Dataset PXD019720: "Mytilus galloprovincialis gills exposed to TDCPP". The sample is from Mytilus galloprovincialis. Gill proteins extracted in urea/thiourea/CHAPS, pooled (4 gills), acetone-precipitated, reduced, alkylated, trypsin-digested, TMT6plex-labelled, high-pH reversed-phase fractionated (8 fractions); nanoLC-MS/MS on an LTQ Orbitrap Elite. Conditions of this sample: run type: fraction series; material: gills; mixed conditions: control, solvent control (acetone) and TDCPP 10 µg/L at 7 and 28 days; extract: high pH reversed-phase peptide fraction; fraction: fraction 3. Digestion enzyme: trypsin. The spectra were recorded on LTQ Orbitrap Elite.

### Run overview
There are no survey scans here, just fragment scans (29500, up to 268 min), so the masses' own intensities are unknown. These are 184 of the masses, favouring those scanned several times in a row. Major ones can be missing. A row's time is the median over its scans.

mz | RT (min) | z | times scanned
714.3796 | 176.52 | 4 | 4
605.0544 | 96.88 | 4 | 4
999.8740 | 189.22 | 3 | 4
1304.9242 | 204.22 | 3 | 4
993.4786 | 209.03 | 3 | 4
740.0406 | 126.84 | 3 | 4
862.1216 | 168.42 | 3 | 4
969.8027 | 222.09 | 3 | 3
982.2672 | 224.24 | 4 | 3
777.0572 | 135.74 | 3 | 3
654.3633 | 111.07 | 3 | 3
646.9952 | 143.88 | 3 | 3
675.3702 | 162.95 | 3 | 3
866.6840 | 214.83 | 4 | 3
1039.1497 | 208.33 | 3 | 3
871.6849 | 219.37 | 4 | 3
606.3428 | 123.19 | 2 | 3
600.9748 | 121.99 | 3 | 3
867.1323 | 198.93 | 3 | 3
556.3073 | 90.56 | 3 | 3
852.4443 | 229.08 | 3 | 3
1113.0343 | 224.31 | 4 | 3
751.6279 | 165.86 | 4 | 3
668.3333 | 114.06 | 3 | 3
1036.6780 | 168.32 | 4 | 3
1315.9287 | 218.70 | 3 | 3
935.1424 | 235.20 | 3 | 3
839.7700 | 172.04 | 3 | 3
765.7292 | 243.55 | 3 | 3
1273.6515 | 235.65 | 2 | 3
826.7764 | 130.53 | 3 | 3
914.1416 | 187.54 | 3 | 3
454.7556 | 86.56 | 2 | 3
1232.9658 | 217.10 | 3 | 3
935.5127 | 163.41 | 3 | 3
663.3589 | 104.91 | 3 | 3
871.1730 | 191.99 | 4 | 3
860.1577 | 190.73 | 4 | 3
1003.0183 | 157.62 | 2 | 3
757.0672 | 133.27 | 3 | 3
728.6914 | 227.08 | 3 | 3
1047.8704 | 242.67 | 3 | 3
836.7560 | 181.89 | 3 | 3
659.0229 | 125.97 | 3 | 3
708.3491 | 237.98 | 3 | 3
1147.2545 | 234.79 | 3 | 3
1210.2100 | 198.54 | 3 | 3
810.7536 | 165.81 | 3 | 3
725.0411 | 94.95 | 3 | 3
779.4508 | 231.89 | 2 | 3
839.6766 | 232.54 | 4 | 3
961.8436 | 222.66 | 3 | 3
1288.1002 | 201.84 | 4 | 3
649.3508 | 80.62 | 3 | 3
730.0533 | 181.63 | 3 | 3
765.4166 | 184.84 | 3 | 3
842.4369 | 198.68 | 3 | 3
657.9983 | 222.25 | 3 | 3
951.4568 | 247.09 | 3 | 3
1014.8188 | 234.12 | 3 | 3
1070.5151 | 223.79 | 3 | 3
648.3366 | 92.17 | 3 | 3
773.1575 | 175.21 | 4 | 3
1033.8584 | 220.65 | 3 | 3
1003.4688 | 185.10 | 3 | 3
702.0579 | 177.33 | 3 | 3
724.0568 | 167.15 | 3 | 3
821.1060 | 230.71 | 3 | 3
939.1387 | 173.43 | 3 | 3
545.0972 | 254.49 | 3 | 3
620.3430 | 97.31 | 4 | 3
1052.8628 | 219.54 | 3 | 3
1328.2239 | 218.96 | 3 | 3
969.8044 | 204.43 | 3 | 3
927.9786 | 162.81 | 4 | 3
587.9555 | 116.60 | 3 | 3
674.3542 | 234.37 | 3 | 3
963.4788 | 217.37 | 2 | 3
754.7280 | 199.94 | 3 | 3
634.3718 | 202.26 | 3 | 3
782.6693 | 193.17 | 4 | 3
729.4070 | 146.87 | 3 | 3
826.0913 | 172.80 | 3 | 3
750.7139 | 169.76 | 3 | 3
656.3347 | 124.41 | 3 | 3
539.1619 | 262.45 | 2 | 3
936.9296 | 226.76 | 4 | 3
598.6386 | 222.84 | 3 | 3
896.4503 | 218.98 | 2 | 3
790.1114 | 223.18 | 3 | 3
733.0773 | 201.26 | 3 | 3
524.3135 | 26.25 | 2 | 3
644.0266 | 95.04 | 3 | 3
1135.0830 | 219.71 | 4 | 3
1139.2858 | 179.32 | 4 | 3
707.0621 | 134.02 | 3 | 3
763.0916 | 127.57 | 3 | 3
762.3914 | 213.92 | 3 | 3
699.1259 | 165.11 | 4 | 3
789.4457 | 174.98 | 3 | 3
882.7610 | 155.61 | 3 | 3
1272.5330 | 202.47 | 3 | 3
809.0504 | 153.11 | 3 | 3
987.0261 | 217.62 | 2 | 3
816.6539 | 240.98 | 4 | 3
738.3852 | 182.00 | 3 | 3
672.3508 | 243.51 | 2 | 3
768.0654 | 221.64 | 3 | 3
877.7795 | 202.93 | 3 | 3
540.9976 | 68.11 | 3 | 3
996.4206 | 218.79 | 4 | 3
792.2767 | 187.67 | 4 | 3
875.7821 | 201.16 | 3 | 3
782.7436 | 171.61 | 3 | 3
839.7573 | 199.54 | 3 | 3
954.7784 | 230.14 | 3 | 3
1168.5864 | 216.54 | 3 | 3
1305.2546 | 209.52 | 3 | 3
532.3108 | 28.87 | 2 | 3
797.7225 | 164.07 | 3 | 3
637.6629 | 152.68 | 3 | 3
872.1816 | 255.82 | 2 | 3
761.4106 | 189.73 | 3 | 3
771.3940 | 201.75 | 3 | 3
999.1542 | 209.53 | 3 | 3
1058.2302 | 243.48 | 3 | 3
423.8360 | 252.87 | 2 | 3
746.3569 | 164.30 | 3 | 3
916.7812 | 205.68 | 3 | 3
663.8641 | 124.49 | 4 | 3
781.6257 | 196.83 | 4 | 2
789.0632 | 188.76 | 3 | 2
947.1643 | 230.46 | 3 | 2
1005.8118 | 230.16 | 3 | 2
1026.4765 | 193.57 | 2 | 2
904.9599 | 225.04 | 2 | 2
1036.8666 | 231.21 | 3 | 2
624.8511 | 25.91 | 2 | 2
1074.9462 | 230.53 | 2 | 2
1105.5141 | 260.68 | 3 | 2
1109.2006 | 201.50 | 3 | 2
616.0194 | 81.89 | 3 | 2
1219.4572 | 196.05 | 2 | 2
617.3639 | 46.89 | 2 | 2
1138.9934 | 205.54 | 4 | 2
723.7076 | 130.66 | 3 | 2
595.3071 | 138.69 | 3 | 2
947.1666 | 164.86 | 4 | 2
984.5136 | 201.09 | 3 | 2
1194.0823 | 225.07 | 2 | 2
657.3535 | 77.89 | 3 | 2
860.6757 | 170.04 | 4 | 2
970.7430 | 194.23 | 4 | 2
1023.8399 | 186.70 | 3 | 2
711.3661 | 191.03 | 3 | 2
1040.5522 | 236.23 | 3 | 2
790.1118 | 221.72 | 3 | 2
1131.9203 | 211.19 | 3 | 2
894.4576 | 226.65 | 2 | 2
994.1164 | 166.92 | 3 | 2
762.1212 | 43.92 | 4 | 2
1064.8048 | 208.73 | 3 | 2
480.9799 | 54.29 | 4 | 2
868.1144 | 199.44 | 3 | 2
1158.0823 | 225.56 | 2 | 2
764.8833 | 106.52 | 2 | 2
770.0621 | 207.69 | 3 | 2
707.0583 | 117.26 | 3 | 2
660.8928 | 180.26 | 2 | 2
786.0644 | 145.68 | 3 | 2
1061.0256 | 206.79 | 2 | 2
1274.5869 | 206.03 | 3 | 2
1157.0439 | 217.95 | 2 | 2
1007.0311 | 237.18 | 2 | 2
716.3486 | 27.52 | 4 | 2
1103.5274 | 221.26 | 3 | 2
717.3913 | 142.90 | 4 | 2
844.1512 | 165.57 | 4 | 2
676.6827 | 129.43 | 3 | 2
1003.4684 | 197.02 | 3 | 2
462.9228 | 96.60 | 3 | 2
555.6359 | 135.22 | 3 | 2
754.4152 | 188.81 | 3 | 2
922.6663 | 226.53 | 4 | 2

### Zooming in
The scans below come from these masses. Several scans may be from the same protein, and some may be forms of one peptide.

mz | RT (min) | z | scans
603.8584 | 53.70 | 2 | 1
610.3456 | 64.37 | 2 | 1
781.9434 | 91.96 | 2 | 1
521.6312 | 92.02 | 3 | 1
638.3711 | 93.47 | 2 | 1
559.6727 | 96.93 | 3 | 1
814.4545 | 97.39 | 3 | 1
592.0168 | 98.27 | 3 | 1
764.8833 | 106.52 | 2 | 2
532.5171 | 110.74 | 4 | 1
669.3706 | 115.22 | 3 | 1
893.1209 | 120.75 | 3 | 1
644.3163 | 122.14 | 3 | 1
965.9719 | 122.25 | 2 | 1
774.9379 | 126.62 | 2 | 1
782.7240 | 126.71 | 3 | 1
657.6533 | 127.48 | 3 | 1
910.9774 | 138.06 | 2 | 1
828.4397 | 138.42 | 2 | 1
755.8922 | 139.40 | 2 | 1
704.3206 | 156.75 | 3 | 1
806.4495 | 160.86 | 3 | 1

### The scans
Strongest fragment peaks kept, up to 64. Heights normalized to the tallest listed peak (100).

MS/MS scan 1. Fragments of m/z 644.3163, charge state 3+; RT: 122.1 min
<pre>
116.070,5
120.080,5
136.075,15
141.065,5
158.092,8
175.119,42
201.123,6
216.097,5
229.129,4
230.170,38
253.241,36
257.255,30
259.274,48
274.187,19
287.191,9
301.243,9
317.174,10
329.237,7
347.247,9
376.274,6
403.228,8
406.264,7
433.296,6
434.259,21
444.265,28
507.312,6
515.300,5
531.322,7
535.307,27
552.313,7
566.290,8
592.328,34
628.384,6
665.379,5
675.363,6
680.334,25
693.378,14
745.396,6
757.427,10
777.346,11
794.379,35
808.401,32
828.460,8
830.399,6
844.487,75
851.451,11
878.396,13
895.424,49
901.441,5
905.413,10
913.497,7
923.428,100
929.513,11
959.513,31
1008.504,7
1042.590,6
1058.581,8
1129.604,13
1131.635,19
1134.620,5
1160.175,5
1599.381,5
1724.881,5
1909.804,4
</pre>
Peak annotations: 175.119 (y1+ +R) | 274.187 (y2+ +V) | 403.228 (y3+ +E) | 566.290 (y4+ +Y) | 680.334 (y5+ +N) | 794.379 (y6+ +N) | 895.424 (y7+ +T) | 1008.504 (y8+ +L) | 287.191 (b1+ +(+229.16)-G) | 434.259 (b2+ +F) | 535.307 (b3+ +T) | 592.328 (b4+ +G) | 693.378 (b5+ +T) | 808.401 (b6+ +D) | 923.428 (b7+ +D) | 158.092 (y1-NH3+) | 777.346 (y6-NH3+) | 878.396 (y7-NH3+) | 675.363 (b5-H2O+) | 905.413 (b7-H2O+) | 406.264 (a2+) | 507.312 (a3+) | 665.379 (a5+) | 216.097 (int. TN) | 120.080 (imm F) | 136.075 (imm Y) | 230.170 (intact tag)
Possible peptides:
1. (+229.16)-GFTGTDDLTNNYEVR 0.99
Source protein: Uncharacterized protein (MGAL_10B005571, A0A8B6DK78)

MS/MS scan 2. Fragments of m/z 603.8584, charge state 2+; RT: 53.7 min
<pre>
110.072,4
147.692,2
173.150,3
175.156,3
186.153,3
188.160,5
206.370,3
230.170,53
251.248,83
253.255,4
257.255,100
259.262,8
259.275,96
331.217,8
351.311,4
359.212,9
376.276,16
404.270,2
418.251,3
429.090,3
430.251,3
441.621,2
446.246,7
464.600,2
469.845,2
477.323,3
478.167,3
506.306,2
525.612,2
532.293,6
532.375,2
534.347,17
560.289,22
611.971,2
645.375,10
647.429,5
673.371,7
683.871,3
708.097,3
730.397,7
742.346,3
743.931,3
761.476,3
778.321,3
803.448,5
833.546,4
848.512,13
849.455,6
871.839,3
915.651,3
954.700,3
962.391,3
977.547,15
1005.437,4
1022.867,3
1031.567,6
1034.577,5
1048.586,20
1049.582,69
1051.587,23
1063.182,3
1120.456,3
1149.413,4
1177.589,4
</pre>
Peak annotations: 376.276 (y1+ +K(+229.16)) | 477.323 (y2+ +T) | 534.347 (y3+ +G) | 647.429 (y4+ +I) | 761.476 (y5+ +N) | 848.512 (y6+ +S) | 359.212 (b1+ +(+229.16)-E) | 446.246 (b2+ +S) | 560.289 (b3+ +N) | 673.371 (b4+ +I) | 730.397 (b5+ +G) | 331.217 (a1+) | 418.251 (a2+) | 532.293 (a3+) | 645.375 (a4+) | 230.170 (intact tag)
Possible peptides:
1. (+229.16)-ESNIGTK(+229.16) 0.99
Source protein: GH29D-like beta-sandwich domain-containing protein (MGAL_10B052895, A0A8B6BV77)

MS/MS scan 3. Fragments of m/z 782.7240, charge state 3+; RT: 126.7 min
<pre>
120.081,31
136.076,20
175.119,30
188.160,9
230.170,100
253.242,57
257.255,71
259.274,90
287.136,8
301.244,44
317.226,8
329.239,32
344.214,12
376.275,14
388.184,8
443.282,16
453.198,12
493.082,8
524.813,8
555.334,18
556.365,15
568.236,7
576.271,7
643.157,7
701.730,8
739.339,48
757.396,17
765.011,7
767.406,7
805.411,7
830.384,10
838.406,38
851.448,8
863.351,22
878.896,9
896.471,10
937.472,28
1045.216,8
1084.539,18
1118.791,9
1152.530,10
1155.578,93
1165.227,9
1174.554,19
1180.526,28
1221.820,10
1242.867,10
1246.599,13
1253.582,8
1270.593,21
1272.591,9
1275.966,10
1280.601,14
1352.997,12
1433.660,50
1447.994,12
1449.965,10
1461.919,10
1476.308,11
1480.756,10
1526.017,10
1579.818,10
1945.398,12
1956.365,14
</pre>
Peak annotations: 175.119 (y1+ +R) | 576.271 (y5+) | 739.339 (y6+ +Y) | 838.406 (y7+ +V) | 937.472 (y8+ +V) | 1084.539 (y9+ +F) | 1155.578 (y10+ +A) | 1270.593 (y11+ +D) | 1433.660 (y12+ +Y) | 329.239 (b1+ +(+229.16)-V) | 555.334 (b3+ +PE) | 757.396 (b5+ +SD) | 287.136 (y2-NH3+) | 388.184 (y3-NH3+) | 1253.582 (y11-NH3+) | 896.471 (b6-NH3+) | 1174.554 (b8-NH3+) | 301.244 (a1+) | 120.081 (imm F) | 136.076 (imm Y) | 230.170 (intact tag)
Possible peptides:
1. (+229.16)-VPESDRYDAFVVYGNTER 0.99
Source protein: Death domain-containing protein (MGAL_10B071517, A0A8B6EMW5)

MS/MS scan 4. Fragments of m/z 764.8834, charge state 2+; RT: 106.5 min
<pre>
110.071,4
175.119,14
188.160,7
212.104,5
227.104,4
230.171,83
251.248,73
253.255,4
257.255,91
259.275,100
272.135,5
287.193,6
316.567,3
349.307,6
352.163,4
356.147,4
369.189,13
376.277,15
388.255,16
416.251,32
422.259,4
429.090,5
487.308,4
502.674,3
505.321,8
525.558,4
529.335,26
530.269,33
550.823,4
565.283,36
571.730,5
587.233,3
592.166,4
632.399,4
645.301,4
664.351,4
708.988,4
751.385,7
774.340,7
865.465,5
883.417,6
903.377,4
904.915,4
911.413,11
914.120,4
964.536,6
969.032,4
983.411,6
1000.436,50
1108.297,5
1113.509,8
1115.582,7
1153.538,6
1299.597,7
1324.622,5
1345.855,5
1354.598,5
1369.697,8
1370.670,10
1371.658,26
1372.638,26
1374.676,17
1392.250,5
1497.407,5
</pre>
Peak annotations: 175.119 (y1+ +R) | 530.269 (y5+) | 645.301 (y6+ +D) | 774.340 (y7+ +E) | 903.377 (y8+ +E) | 1000.436 (y9+ +P) | 416.251 (b1+ +(+229.16)-W) | 529.335 (b2+ +I) | 272.135 (y2-NH3+) | 369.189 (y3-NH3+) | 983.411 (y9-NH3+) | 388.255 (a1+) | 356.147 (int. PEE) | 230.171 (intact tag)
Possible peptides:
1. (+229.16)-WIPEEDGSPNR 0.99
Source protein: Adducin (MGAL_10B092214, A0A8B6HF54)

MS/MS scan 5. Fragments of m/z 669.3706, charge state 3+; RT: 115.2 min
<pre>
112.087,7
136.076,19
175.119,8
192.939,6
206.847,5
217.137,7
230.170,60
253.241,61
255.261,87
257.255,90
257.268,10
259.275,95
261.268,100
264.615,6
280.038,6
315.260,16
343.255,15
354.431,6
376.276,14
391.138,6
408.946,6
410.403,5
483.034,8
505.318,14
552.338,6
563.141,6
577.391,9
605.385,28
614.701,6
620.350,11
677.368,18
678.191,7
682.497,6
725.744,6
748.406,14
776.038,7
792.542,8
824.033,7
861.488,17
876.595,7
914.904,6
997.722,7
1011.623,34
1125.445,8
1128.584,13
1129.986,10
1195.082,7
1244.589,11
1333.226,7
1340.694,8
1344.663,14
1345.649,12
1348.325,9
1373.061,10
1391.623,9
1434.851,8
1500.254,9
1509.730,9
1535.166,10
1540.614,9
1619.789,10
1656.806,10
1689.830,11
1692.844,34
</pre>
Peak annotations: 376.276 (y1+ +K(+229.16)) | 505.318 (y2+ +E) | 620.350 (y3+ +D) | 677.368 (y4+ +G) | 748.406 (y5+ +A) | 861.488 (y6+ +L) | 343.255 (b1+ +(+229.16)-L) | 605.385 (b3+ +YV) | 1128.584 (b8-NH3+) | 315.260 (a1+) | 577.391 (a3+) | 112.087 (imm R-NH3) | 136.076 (imm Y) | 230.170 (intact tag)
Possible peptides:
1. (+229.16)-LYVPGRDDLAGDEK(+229.16) 0.99
Source protein: Death domain-containing protein (MGAL_10B071517, A0A8B6EMW5)

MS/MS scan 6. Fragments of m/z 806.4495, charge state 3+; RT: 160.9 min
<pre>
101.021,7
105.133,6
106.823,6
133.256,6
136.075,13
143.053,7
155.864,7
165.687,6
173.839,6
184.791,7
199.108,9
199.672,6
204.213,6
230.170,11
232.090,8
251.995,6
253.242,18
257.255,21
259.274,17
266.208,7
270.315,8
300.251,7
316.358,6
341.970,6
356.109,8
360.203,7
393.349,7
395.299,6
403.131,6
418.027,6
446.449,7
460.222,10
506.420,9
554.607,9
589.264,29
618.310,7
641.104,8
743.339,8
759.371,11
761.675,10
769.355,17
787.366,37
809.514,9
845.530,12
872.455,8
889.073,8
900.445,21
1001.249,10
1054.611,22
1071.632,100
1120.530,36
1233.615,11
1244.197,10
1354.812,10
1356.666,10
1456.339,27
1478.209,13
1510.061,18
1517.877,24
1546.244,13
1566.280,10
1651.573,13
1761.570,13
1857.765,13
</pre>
Peak annotations: 845.530 (y5+) | 1071.632 (y7+ +PE) | 1354.812 (y10+ +GLI) | 1517.877 (y11+ +Y) | 460.222 (b2+ +(+229.16)-DD) | 589.264 (b3+ +E) | 787.366 (b5+ +PT) | 900.445 (b6+ +I) | 1120.530 (b8+ +YG) | 1233.615 (b9+ +L) | 1054.611 (y7-NH3+) | 769.355 (b5-H2O+) | 759.371 (a5+) | 872.455 (a6+) | 199.108 (int. PT) | 136.075 (imm Y) | 230.170 (intact tag)
Possible peptides:
1. (+229.16)-DDEPTIYGLIPEAEIK(+229.16)R 0.99
Source protein: Enkurin (Enkurin, N0E3X2)

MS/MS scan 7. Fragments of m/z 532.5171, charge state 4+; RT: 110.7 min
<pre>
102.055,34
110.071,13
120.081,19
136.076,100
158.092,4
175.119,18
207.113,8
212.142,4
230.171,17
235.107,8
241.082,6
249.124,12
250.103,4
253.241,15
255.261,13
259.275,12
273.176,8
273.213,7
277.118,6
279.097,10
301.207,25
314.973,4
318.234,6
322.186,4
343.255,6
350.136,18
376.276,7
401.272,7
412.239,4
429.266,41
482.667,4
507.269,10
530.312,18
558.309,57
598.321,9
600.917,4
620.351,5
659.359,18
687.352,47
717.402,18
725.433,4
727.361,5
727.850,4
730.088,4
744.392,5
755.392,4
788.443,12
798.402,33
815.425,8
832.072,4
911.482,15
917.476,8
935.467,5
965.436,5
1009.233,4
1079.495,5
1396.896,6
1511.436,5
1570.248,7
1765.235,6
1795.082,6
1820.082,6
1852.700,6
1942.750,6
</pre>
Peak annotations: 175.119 (y1+ +R) | 744.392 (y5+) | 815.425 (y6+ +A) | 301.207 (b1+ +(+229.16)-A) | 429.266 (b2+ +Q) | 558.309 (b3+ +E) | 687.352 (b4+ +E) | 965.436 (b6+ +YD) | 158.092 (y1-NH3+) | 598.321 (y4-NH3+) | 727.361 (y5-NH3+) | 798.402 (y6-NH3+) | 911.482 (y7-NH3+) | 412.239 (b2-NH3+) | 273.213 (a1+) | 401.272 (a2+) | 530.312 (a3+) | 659.359 (a4+) | 207.113 (int. AY-CO) | 235.107 (int. AY) | 279.097 (int. YD) | 350.136 (int. YDA) | 102.055 (imm E) | 110.071 (imm H) | 120.081 (imm F) | 136.076 (imm Y) | 230.171 (intact tag)
Possible peptides:
1. (+229.16)-AQEEYDAYIAEHFRR 0.99
Source protein: Enkurin (Enkurin, N0E3X2)

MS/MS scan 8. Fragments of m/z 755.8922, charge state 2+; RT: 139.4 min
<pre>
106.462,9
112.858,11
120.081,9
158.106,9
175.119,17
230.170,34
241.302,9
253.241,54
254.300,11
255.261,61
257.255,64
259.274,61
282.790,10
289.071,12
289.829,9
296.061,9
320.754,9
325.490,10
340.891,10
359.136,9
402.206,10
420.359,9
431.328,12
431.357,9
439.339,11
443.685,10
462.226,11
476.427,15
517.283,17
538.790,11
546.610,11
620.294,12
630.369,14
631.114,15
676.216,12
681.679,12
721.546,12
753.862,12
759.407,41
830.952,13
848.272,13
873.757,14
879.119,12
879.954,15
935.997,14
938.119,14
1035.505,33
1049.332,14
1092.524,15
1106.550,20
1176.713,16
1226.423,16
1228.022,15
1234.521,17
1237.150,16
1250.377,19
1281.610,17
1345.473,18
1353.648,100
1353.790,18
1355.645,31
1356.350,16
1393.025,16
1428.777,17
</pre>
Peak annotations: 175.119 (y1+ +R) | 517.283 (b3+ +(+229.16)-TGE) | 630.369 (b4+ +L) | 759.407 (b5+ +E) | 1035.505 (b7+ +FE) | 1106.550 (b8+ +A) | 120.081 (imm F) | 230.170 (intact tag)
Possible peptides:
1. (+229.16)-TGELEFEAVMR 0.90
Source protein: Adducin (MGAL_10B092214, A0A8B6HF54)

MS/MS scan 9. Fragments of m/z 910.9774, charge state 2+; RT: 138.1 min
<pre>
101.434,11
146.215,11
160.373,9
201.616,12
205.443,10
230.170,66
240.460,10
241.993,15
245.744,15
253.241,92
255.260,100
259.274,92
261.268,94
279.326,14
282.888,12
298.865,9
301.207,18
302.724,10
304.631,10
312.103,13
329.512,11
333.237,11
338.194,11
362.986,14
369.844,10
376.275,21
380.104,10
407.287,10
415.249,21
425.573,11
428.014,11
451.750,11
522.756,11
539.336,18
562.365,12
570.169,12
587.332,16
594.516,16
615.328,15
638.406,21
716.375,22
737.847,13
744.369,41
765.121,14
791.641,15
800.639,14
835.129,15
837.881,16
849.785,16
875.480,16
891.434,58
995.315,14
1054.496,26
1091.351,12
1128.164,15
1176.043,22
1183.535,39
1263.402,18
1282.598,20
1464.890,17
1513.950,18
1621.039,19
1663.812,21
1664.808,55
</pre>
Peak annotations: 376.275 (y1+ +K(+229.16)) | 539.336 (y2+ +Y) | 638.406 (y3+ +V) | 301.207 (b1+ +(+229.16)-A) | 415.249 (b2+ +N) | 615.328 (b4+ +AE) | 744.369 (b5+ +E) | 891.434 (b6+ +F) | 1054.496 (b7+ +Y) | 1183.535 (b8+ +E) | 1282.598 (b9+ +V) | 587.332 (a4+) | 716.375 (a5+) | 230.170 (intact tag)
Possible peptides:
1. (+229.16)-ANAEEFYEVYK(+229.16) 0.99
Source protein: Nucleoside-diphosphate kinase (MGAL_10B068071, A0A8B6C6M3)

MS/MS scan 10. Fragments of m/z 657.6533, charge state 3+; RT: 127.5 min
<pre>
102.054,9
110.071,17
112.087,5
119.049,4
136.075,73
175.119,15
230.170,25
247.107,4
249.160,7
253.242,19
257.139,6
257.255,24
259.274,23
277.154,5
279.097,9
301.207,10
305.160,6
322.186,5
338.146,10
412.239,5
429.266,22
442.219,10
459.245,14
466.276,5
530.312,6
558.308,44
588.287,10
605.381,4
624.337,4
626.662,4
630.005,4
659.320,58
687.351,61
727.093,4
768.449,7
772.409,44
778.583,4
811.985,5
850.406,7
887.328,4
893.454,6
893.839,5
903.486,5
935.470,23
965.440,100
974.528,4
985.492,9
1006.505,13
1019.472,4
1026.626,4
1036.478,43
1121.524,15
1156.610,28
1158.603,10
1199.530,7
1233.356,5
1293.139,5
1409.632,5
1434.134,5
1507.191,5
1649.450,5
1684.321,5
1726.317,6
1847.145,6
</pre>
Relative to scan 7, this peptide measures about 156.10 Da lighter. Shared peaks include that scan's b1+, b2+, b3+, b4+, b6+ and y1+. Shifted by that mass: that scan's y5+ to 588.287 (y4+ here), y6+ to 659.320 (y5+ here).
Peak annotations: 175.119 (y1+ +R) | 322.186 (y2+ +F) | 459.245 (y3+ +H) | 588.287 (y4+ +E) | 659.320 (y5+ +A) | 772.409 (y6+ +I) | 935.470 (y7+ +Y) | 1006.505 (y8+ +A) | 1121.524 (y9+ +D) | 301.207 (b1+ +(+229.16)-A) | 429.266 (b2+ +Q) | 558.308 (b3+ +E) | 687.351 (b4+ +E) | 850.406 (b5+ +Y) | 965.440 (b6+ +D) | 1036.478 (b7+ +A) | 1199.530 (b8+ +Y) | 305.160 (y2-NH3+) | 442.219 (y3-NH3+) | 412.239 (b2-NH3+) | 530.312 (a3+) | 249.160 (int. YI-CO) | 277.154 (int. YI) | 279.097 (int. YD) | 338.146 (int. AEH) | 102.054 (imm E) | 110.071 (imm H) | 112.087 (imm R-NH3) | 136.075 (imm Y) | 230.170 (intact tag)
Possible peptides:
1. (+229.16)-AQEEYDAYIAEHFR 0.99
Source protein: Enkurin (Enkurin, N0E3X2)

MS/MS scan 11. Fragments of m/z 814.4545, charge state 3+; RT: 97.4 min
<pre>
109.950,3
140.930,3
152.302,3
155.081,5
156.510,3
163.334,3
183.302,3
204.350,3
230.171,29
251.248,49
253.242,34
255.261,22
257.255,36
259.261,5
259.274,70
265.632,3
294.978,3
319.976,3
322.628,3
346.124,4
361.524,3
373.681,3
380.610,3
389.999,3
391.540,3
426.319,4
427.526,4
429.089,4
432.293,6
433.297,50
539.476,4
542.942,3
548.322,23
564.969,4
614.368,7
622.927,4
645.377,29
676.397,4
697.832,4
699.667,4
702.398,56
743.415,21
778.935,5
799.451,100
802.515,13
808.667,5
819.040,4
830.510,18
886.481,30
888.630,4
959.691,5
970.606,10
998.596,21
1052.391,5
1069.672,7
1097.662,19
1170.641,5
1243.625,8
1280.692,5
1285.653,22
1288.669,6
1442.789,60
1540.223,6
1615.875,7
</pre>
Peak annotations: 433.297 (y2+ +GK(+229.16)) | 548.322 (y3+ +D) | 645.377 (y4+ +P) | 702.398 (y5+ +G) | 799.451 (y6+ +P) | 886.481 (y7+ +S) | 1243.625 (y10+ +EDL) | 830.510 (b4+) | 998.596 (b6+ +PA) | 1097.662 (b7+ +V) | 1442.789 (b10+ +TED) | 802.515 (a4+) | 970.606 (a6+) | 1069.672 (a7+) | 155.081 (int. PG) | 346.124 (int. TED) | 230.171 (intact tag)
Possible peptides:
1. (+229.16)-GK(+229.16)GEPAVTEDLSPGPDGK(+229.16) 0.99
Source protein: Adducin (MGAL_10B092214, A0A8B6HF54)

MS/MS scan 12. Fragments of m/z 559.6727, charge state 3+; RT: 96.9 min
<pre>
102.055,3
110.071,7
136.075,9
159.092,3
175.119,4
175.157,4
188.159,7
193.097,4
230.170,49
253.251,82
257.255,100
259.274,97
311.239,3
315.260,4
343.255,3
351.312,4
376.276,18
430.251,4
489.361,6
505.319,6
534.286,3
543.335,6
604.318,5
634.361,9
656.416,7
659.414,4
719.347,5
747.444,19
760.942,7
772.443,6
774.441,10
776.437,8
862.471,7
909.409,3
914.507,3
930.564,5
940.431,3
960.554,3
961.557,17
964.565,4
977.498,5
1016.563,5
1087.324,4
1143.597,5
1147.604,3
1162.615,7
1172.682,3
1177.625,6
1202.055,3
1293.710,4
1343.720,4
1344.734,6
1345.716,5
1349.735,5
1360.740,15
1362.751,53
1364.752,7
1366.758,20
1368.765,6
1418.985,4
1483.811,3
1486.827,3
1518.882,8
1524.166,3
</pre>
Peak annotations: -
Possible peptides: unidentified

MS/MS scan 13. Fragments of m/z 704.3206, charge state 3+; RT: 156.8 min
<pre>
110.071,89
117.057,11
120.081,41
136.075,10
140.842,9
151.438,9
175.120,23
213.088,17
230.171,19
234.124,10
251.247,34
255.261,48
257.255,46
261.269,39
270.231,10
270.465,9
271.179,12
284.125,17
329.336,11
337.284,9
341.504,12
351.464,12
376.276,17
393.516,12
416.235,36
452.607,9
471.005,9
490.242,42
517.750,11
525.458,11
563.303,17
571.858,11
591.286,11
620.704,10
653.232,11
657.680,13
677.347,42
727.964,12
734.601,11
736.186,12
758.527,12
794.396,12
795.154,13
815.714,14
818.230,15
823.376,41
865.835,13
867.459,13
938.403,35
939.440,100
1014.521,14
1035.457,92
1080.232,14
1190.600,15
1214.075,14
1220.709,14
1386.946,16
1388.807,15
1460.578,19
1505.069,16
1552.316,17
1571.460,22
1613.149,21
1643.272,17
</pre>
Peak annotations: 175.120 (y1+ +R) | 490.242 (y3+ +WE) | 823.376 (y6+ +AFD) | 938.403 (y7+ +D) | 1035.457 (y8+ +P) | 416.235 (b2+ +(+229.16)-GE) | 563.303 (b3+ +F) | 677.347 (b4+ +N) | 939.440 (b6+ +FD) | 213.088 (int. PD) | 284.125 (int. PDA) | 110.071 (imm H) | 120.081 (imm F) | 230.171 (intact tag)
Possible peptides:
1. (+229.16)-GEFNFDHPDAFDWER 0.99
Source protein: uridine/cytidine kinase (MGAL_10B001679, A0A8B6D1P7)

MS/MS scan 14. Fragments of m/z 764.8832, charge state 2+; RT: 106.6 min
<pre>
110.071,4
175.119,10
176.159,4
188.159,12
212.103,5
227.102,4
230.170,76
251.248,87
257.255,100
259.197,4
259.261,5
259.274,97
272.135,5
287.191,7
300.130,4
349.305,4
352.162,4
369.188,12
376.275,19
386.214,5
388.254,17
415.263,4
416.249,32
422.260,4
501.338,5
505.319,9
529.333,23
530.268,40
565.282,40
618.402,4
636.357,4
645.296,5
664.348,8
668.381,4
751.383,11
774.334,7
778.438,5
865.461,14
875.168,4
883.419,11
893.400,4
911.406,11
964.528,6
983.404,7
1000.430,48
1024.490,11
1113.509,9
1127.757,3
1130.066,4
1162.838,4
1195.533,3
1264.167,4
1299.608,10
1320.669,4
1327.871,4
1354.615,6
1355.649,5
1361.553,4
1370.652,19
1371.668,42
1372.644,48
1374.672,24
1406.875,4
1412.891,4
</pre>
Same precursor as scan 4 and at about the same time. Shared peaks include scan 4's b1+, b2+, y1+, y5+, y6+, y7+ and y9+.
Peak annotations: 175.119 (y1+ +R) | 386.214 (y3+ +PN) | 530.268 (y5+ +GS) | 645.296 (y6+ +D) | 774.334 (y7+ +E) | 1000.430 (y9+ +PE) | 1113.509 (y10+ +I) | 416.249 (b1+ +(+229.16)-W) | 529.333 (b2+ +I) | 272.135 (y2-NH3+) | 369.188 (y3-NH3+) | 983.404 (y9-NH3+) | 388.254 (a1+) | 501.338 (a2+) | 230.170 (intact tag)
Possible peptides:
1. (+229.16)-WIPEEDGSPNR 0.99
Source protein: Adducin (MGAL_10B092214, A0A8B6HF54)

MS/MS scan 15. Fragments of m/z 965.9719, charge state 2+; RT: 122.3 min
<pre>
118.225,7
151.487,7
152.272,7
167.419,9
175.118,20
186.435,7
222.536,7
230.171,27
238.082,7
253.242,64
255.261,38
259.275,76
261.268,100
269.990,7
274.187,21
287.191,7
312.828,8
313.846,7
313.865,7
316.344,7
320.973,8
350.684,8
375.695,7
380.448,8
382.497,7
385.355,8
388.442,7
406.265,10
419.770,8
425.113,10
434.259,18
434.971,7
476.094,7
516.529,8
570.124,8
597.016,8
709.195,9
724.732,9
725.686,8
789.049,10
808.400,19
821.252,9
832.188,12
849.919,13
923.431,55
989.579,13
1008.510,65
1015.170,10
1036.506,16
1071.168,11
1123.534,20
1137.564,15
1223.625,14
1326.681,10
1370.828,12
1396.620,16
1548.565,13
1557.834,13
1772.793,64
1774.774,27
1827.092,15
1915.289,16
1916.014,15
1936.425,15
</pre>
The same neutral mass as scan 1, at another charge and at about the same time. The peaks in common include that scan's b1+, b2+, b6+, b7+, y1+, y2+ and y8+.
Peak annotations: 175.118 (y1+ +R) | 274.187 (y2+ +V) | 1008.510 (y8+) | 1123.534 (y9+ +D) | 1396.620 (y12+ +GTD) | 287.191 (b1+ +(+229.16)-G) | 434.259 (b2+ +F) | 808.400 (b6+) | 923.431 (b7+ +D) | 1036.506 (b8+ +L) | 1137.564 (b9+ +T) | 406.265 (a2+) | 230.171 (intact tag)
Possible peptides:
1. (+229.16)-GFTGTDDLTNNYEVR 0.99
Source protein: Uncharacterized protein (MGAL_10B005571, A0A8B6DK78)

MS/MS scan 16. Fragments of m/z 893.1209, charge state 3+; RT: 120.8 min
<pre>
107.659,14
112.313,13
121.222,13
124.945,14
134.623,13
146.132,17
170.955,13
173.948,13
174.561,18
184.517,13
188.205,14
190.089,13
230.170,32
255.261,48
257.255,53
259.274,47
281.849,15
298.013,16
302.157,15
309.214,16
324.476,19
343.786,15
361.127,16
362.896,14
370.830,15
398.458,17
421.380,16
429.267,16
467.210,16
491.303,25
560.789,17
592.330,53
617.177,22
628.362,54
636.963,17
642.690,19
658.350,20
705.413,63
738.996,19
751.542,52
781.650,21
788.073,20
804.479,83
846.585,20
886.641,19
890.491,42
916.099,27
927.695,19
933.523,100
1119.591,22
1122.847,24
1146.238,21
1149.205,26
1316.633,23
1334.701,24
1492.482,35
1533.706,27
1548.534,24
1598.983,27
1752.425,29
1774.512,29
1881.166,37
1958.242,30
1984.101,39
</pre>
Peak annotations: 491.303 (y2+ +DK(+229.16)) | 628.362 (y3+ +H) | 890.491 (y5+ +YV) | 429.267 (b3+ +(+229.16)-AGA) | 592.330 (b4+ +Y) | 705.413 (b5+ +L) | 804.479 (b6+ +V) | 933.523 (b7+ +E) | 230.170 (intact tag)
Possible peptides:
1. (+229.16)-AGAYLVEPNDEGENVYVHDK(+229.16) 0.90
Source protein: Mannose receptor, C type (MGAL_10B077508, A0A8B6DT42)

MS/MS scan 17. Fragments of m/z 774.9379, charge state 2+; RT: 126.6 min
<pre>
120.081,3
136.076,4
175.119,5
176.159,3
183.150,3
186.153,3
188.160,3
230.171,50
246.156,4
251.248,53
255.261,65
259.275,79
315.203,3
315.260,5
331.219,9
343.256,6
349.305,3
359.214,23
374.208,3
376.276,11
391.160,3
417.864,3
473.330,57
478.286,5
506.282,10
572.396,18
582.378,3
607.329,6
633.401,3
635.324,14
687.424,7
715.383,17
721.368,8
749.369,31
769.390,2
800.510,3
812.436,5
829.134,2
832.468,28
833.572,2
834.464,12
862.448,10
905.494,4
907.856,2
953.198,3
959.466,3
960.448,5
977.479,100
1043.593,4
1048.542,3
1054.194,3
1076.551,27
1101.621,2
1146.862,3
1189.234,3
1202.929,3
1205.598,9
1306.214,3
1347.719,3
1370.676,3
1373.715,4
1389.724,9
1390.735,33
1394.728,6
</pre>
Peak annotations: 376.276 (y1+ +K(+229.16)) | 473.330 (y2+ +P) | 572.396 (y3+ +V) | 687.424 (y4+ +D) | 800.510 (y5+ +I) | 1043.593 (y7+ +EN) | 359.214 (b1+ +(+229.16)-E) | 506.282 (b2+ +F) | 635.324 (b3+ +E) | 749.369 (b4+ +N) | 862.448 (b5+ +I) | 977.479 (b6+ +D) | 1076.551 (b7+ +V) | 959.466 (b6-H2O+) | 960.448 (b6-NH3+) | 331.219 (a1+) | 478.286 (a2+) | 607.329 (a3+) | 721.368 (a4+) | 391.160 (int. FEN) | 120.081 (imm F) | 230.171 (intact tag)
Possible peptides:
1. (+229.16)-EFENIDVPK(+229.16) 0.99
Source protein: NAD(P)H oxidase (H2O2-forming) (MGAL_10B003361, A0A8B6EV54)

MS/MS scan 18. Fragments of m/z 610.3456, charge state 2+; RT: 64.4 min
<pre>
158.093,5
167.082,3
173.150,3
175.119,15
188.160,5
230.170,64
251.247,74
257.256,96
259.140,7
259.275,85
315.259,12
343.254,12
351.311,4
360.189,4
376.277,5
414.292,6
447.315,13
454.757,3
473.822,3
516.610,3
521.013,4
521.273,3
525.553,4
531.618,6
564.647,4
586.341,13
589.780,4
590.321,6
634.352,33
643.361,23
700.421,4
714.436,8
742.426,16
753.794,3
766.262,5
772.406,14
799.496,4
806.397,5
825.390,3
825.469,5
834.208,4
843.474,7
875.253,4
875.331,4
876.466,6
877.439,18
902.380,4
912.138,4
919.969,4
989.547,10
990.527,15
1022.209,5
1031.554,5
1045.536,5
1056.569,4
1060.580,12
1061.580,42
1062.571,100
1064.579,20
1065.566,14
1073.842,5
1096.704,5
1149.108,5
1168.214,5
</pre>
Peak annotations: 175.119 (y1+ +R) | 634.352 (y6+) | 806.397 (y8+ +GD) | 877.439 (y9+ +A) | 343.254 (b1+ +(+229.16)-L) | 414.292 (b2+ +A) | 586.341 (b4+ +GD) | 643.361 (b5+ +G) | 742.426 (b6+ +V) | 843.474 (b7+ +T) | 158.093 (y1-NH3+) | 259.140 (y2-NH3+) | 360.189 (y3-NH3+) | 825.469 (b7-H2O+) | 315.259 (a1+) | 714.436 (a6+) | 230.170 (intact tag)
Possible peptides:
1. (+229.16)-LAGDGVTTTR 0.99
Source protein: NAD(P)H oxidase (H2O2-forming) (MGAL_10B003361, A0A8B6EV54)

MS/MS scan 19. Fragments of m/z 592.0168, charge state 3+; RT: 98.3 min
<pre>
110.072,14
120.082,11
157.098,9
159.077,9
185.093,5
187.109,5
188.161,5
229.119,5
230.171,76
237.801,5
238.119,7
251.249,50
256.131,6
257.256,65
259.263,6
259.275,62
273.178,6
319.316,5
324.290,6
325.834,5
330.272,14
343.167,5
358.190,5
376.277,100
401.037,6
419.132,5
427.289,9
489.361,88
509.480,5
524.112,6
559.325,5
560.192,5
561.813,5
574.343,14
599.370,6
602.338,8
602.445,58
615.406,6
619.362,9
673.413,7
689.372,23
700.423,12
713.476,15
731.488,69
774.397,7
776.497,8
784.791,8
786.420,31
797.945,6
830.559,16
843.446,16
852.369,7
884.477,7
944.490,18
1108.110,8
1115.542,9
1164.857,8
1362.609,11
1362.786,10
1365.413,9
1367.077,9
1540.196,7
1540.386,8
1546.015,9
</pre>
Peak annotations: 376.277 (y1+ +K(+229.16)) | 489.361 (y2+ +I) | 602.445 (y3+ +L) | 731.488 (y4+ +E) | 830.559 (y5+ +V) | 159.077 (b2+ +TG) | 256.131 (b3+ +P) | 343.167 (b4+ +S) | 700.423 (b5+ +K(+229.16)) | 944.490 (b7+ +ED) | 713.476 (y4-H2O+) | 238.119 (b3-H2O+) | 574.343 (int. SK(+229.16)E) | 599.370 (int. GPSK(+229.16)) | 602.338 (int. K(+229.16)ED) | 689.372 (int. SK(+229.16)ED) | 786.420 (int. PSK(+229.16)ED) | 230.171 (intact tag)
Possible peptides:
1. TGPSK(+229.16)EDVELIK(+229.16) 0.99
Source protein: U2 small nuclear ribonucleoprotein A (MGAL_10B017429, A0A8B6HLT9)

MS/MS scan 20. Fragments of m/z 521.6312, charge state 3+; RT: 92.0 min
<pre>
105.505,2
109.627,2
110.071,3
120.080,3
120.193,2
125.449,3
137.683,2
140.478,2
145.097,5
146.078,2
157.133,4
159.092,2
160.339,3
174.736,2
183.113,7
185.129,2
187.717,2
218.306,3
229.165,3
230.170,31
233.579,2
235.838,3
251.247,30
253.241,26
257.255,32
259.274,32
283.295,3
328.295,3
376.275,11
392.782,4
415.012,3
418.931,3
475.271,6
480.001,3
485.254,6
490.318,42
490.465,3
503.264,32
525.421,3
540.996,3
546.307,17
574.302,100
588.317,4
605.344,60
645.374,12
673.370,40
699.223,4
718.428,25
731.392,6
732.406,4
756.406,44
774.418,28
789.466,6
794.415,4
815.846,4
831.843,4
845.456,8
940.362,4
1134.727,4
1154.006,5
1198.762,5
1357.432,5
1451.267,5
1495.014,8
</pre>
Peak annotations: 376.275 (y1+ +K(+229.16)) | 490.318 (y2+ +N) | 605.344 (y3+ +D) | 718.428 (y4+ +I) | 789.466 (y5+ +A) | 503.264 (b3+ +(+229.16)-DGT) | 574.302 (b4+ +A) | 673.370 (b5+ +V) | 774.418 (b6+ +T) | 845.456 (b7+ +A) | 588.317 (y3-NH3+) | 485.254 (b3-H2O+) | 756.406 (b6-H2O+) | 475.271 (a3+) | 546.307 (a4+) | 645.374 (a5+) | 157.133 (int. AI-CO) | 185.129 (int. AI) | 230.170 (intact tag)
Possible peptides:
1. (+229.16)-DGTAVTAIDNK(+229.16) 0.99
Source protein: Citrate synthase (MGAL_10B048303, A0A8B6C153)

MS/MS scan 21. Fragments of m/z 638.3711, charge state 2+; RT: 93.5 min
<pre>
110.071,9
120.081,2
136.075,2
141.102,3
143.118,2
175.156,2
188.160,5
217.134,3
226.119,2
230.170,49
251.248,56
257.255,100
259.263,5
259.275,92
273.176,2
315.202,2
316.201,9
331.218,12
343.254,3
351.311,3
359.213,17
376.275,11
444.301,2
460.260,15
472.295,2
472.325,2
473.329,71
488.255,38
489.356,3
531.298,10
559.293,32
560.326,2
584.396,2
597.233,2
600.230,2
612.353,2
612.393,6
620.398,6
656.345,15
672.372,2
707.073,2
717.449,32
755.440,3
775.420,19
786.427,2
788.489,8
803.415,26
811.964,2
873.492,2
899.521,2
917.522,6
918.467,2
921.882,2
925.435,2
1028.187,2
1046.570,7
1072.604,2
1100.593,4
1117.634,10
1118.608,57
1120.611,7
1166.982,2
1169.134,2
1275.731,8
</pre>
Peak annotations: 376.275 (y1+ +K(+229.16)) | 473.329 (y2+ +P) | 620.398 (y3+ +F) | 717.449 (y4+ +P) | 788.489 (y5+ +A) | 917.522 (y6+ +E) | 359.213 (b1+ +(+229.16)-E) | 488.255 (b2+ +E) | 559.293 (b3+ +A) | 656.345 (b4+ +P) | 803.415 (b5+ +F) | 899.521 (y6-H2O+) | 331.218 (a1+) | 460.260 (a2+) | 531.298 (a3+) | 775.420 (a5+) | 1275.731 (precursor+) | 120.081 (imm F) | 230.170 (intact tag)
Possible peptides:
1. (+229.16)-EEAPFPK(+229.16) 0.99
Source protein: Uncharacterized protein (MGAL_10B005571, A0A8B6DK78)

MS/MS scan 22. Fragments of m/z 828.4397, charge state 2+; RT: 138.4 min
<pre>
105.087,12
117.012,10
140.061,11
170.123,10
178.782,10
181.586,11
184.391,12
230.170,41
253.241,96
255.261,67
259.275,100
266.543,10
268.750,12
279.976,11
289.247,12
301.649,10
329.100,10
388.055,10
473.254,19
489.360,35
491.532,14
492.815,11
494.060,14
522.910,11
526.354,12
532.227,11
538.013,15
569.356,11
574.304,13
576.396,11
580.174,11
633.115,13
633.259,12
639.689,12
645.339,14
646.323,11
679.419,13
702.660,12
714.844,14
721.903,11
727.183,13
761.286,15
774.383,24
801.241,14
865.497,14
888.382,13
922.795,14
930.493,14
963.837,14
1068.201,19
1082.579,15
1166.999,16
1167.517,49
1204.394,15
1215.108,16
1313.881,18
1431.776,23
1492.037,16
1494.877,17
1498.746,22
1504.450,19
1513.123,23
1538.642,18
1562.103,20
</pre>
Peak annotations: 489.360 (y2+ +IK(+229.16)) | 1082.579 (y7+) | 473.254 (b2+ +(+229.16)-DQ) | 574.304 (b3+ +T) | 645.339 (b4+ +A) | 774.383 (b5+ +E) | 1167.517 (b8+ +MFD) | 230.170 (intact tag)
Possible peptides:
1. (+229.16)-DQTAEMFDIK(+229.16) 0.98
Source protein: Nucleoside-diphosphate kinase (MGAL_10B068071, A0A8B6C6M3)

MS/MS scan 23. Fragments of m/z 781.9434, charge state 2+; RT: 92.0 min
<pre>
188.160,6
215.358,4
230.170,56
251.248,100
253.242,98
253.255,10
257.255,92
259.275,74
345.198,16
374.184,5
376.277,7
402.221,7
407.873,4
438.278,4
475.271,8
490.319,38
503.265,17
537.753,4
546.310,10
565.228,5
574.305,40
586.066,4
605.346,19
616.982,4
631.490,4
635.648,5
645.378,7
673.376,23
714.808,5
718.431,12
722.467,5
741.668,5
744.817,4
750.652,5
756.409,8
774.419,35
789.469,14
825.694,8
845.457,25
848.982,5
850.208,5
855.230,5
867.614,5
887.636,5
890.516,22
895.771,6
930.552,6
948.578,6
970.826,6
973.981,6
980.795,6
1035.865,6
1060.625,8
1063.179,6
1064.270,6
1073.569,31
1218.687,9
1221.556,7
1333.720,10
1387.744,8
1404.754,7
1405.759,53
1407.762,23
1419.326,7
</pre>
Same neutral mass as scan 20, at another charge and at about the same time. Recurring here: scan 20's b5+, b6+, b7+, y1+, y2+, y3+, y4+ and y5+.
Peak annotations: 376.277 (y1+ +K(+229.16)) | 490.319 (y2+ +N) | 605.346 (y3+ +D) | 718.431 (y4+ +I) | 789.469 (y5+ +A) | 890.516 (y6+ +T) | 1060.625 (y8+ +AV) | 1218.687 (y10+ +GT) | 345.198 (b1+ +(+229.16)-D) | 402.221 (b2+ +G) | 503.265 (b3+ +T) | 574.305 (b4+ +A) | 673.376 (b5+ +V) | 774.419 (b6+ +T) | 845.457 (b7+ +A) | 1073.569 (b9+ +ID) | 756.409 (b6-H2O+) | 475.271 (a3+) | 546.310 (a4+) | 645.378 (a5+) | 230.170 (intact tag)
Possible peptides:
1. (+229.16)-DGTAVTAIDNK(+229.16) 0.99
Source protein: Citrate synthase (MGAL_10B048303, A0A8B6C153)

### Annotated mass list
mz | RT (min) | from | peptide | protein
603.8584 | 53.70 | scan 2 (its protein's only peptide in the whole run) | (+229.16)-ESNIGTK(+229.16) | GH29D-like beta-sandwich domain-containing protein (A0A8B6BV77) (rests on one peptide)
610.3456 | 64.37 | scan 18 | (+229.16)-LAGDGVTTTR | NAD(P)H oxidase (H2O2-forming) (A0A8B6EV54)
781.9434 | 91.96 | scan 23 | (+229.16)-DGTAVTAIDNK(+229.16) | Citrate synthase (A0A8B6C153)
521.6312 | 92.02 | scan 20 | (+229.16)-DGTAVTAIDNK(+229.16) | Citrate synthase (A0A8B6C153)
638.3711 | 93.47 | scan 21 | (+229.16)-EEAPFPK(+229.16) | Uncharacterized protein (A0A8B6DK78)
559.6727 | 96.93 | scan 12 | unknown | -
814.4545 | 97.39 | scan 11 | (+229.16)-GK(+229.16)GEPAVTEDLSPGPDGK(+229.16) | Adducin (A0A8B6HF54)
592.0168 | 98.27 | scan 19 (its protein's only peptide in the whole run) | TGPSK(+229.16)EDVELIK(+229.16) | U2 small nuclear ribonucleoprotein A (A0A8B6HLT9) (rests on one peptide)
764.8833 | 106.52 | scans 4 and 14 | (+229.16)-WIPEEDGSPNR | Adducin (A0A8B6HF54)
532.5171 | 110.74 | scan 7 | (+229.16)-AQEEYDAYIAEHFRR | Enkurin
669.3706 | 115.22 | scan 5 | (+229.16)-LYVPGRDDLAGDEK(+229.16) | Death domain-containing protein (A0A8B6EMW5)
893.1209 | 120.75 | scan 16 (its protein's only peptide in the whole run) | (+229.16)-AGAYLVEPNDEGENVYVHDK(+229.16) | Mannose receptor, C type (A0A8B6DT42) (rests on one peptide)
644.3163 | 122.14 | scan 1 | (+229.16)-GFTGTDDLTNNYEVR | Uncharacterized protein (A0A8B6DK78)
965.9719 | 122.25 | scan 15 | (+229.16)-GFTGTDDLTNNYEVR | Uncharacterized protein (A0A8B6DK78)
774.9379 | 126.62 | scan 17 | (+229.16)-EFENIDVPK(+229.16) | NAD(P)H oxidase (H2O2-forming) (A0A8B6EV54)
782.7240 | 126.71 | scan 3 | (+229.16)-VPESDRYDAFVVYGNTER | Death domain-containing protein (A0A8B6EMW5)
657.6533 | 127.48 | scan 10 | (+229.16)-AQEEYDAYIAEHFR | Enkurin
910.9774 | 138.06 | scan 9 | (+229.16)-ANAEEFYEVYK(+229.16) | Nucleoside-diphosphate kinase (A0A8B6C6M3)
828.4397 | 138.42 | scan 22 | (+229.16)-DQTAEMFDIK(+229.16) | Nucleoside-diphosphate kinase (A0A8B6C6M3)
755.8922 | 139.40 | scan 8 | (+229.16)-TGELEFEAVMR | Adducin (A0A8B6HF54)
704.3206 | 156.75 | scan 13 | (+229.16)-GEFNFDHPDAFDWER | uridine/cytidine kinase (A0A8B6D1P7)
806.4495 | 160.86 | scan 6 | (+229.16)-DDEPTIYGLIPEAEIK(+229.16)R | Enkurin

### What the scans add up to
- Scans 1, 15 and 21: 2 peptides of Uncharacterized protein (MGAL_10B005571, A0A8B6DK78). These scans cover residues 350-356 and 438-452 of its 724 residues.
- Scans 3 and 5: 2 peptides of Death domain-containing protein (MGAL_10B071517, A0A8B6EMW5). These scans cover residues 139-156 and 177-190 of its 1735 residues.
- Scans 4, 8, 11 and 14: 3 peptides of Adducin (MGAL_10B092214, A0A8B6HF54). These scans cover residues 356-366, 465-475 and 804-821 of its 956 residues.
- Scans 6, 7 and 10: 3 peptides of Enkurin (Enkurin, N0E3X2). These scans cover residues 5-21 and 170-184 of its 256 residues.
- Scans 9 and 22: 2 peptides of Nucleoside-diphosphate kinase (MGAL_10B068071, A0A8B6C6M3). These scans cover residues 32-41 and 279-289 of its 378 residues.
- Scans 17 and 18: 2 peptides of NAD(P)H oxidase (H2O2-forming) (MGAL_10B003361, A0A8B6EV54). These scans cover residues 113-121 and 1025-1034 of its 1497 residues.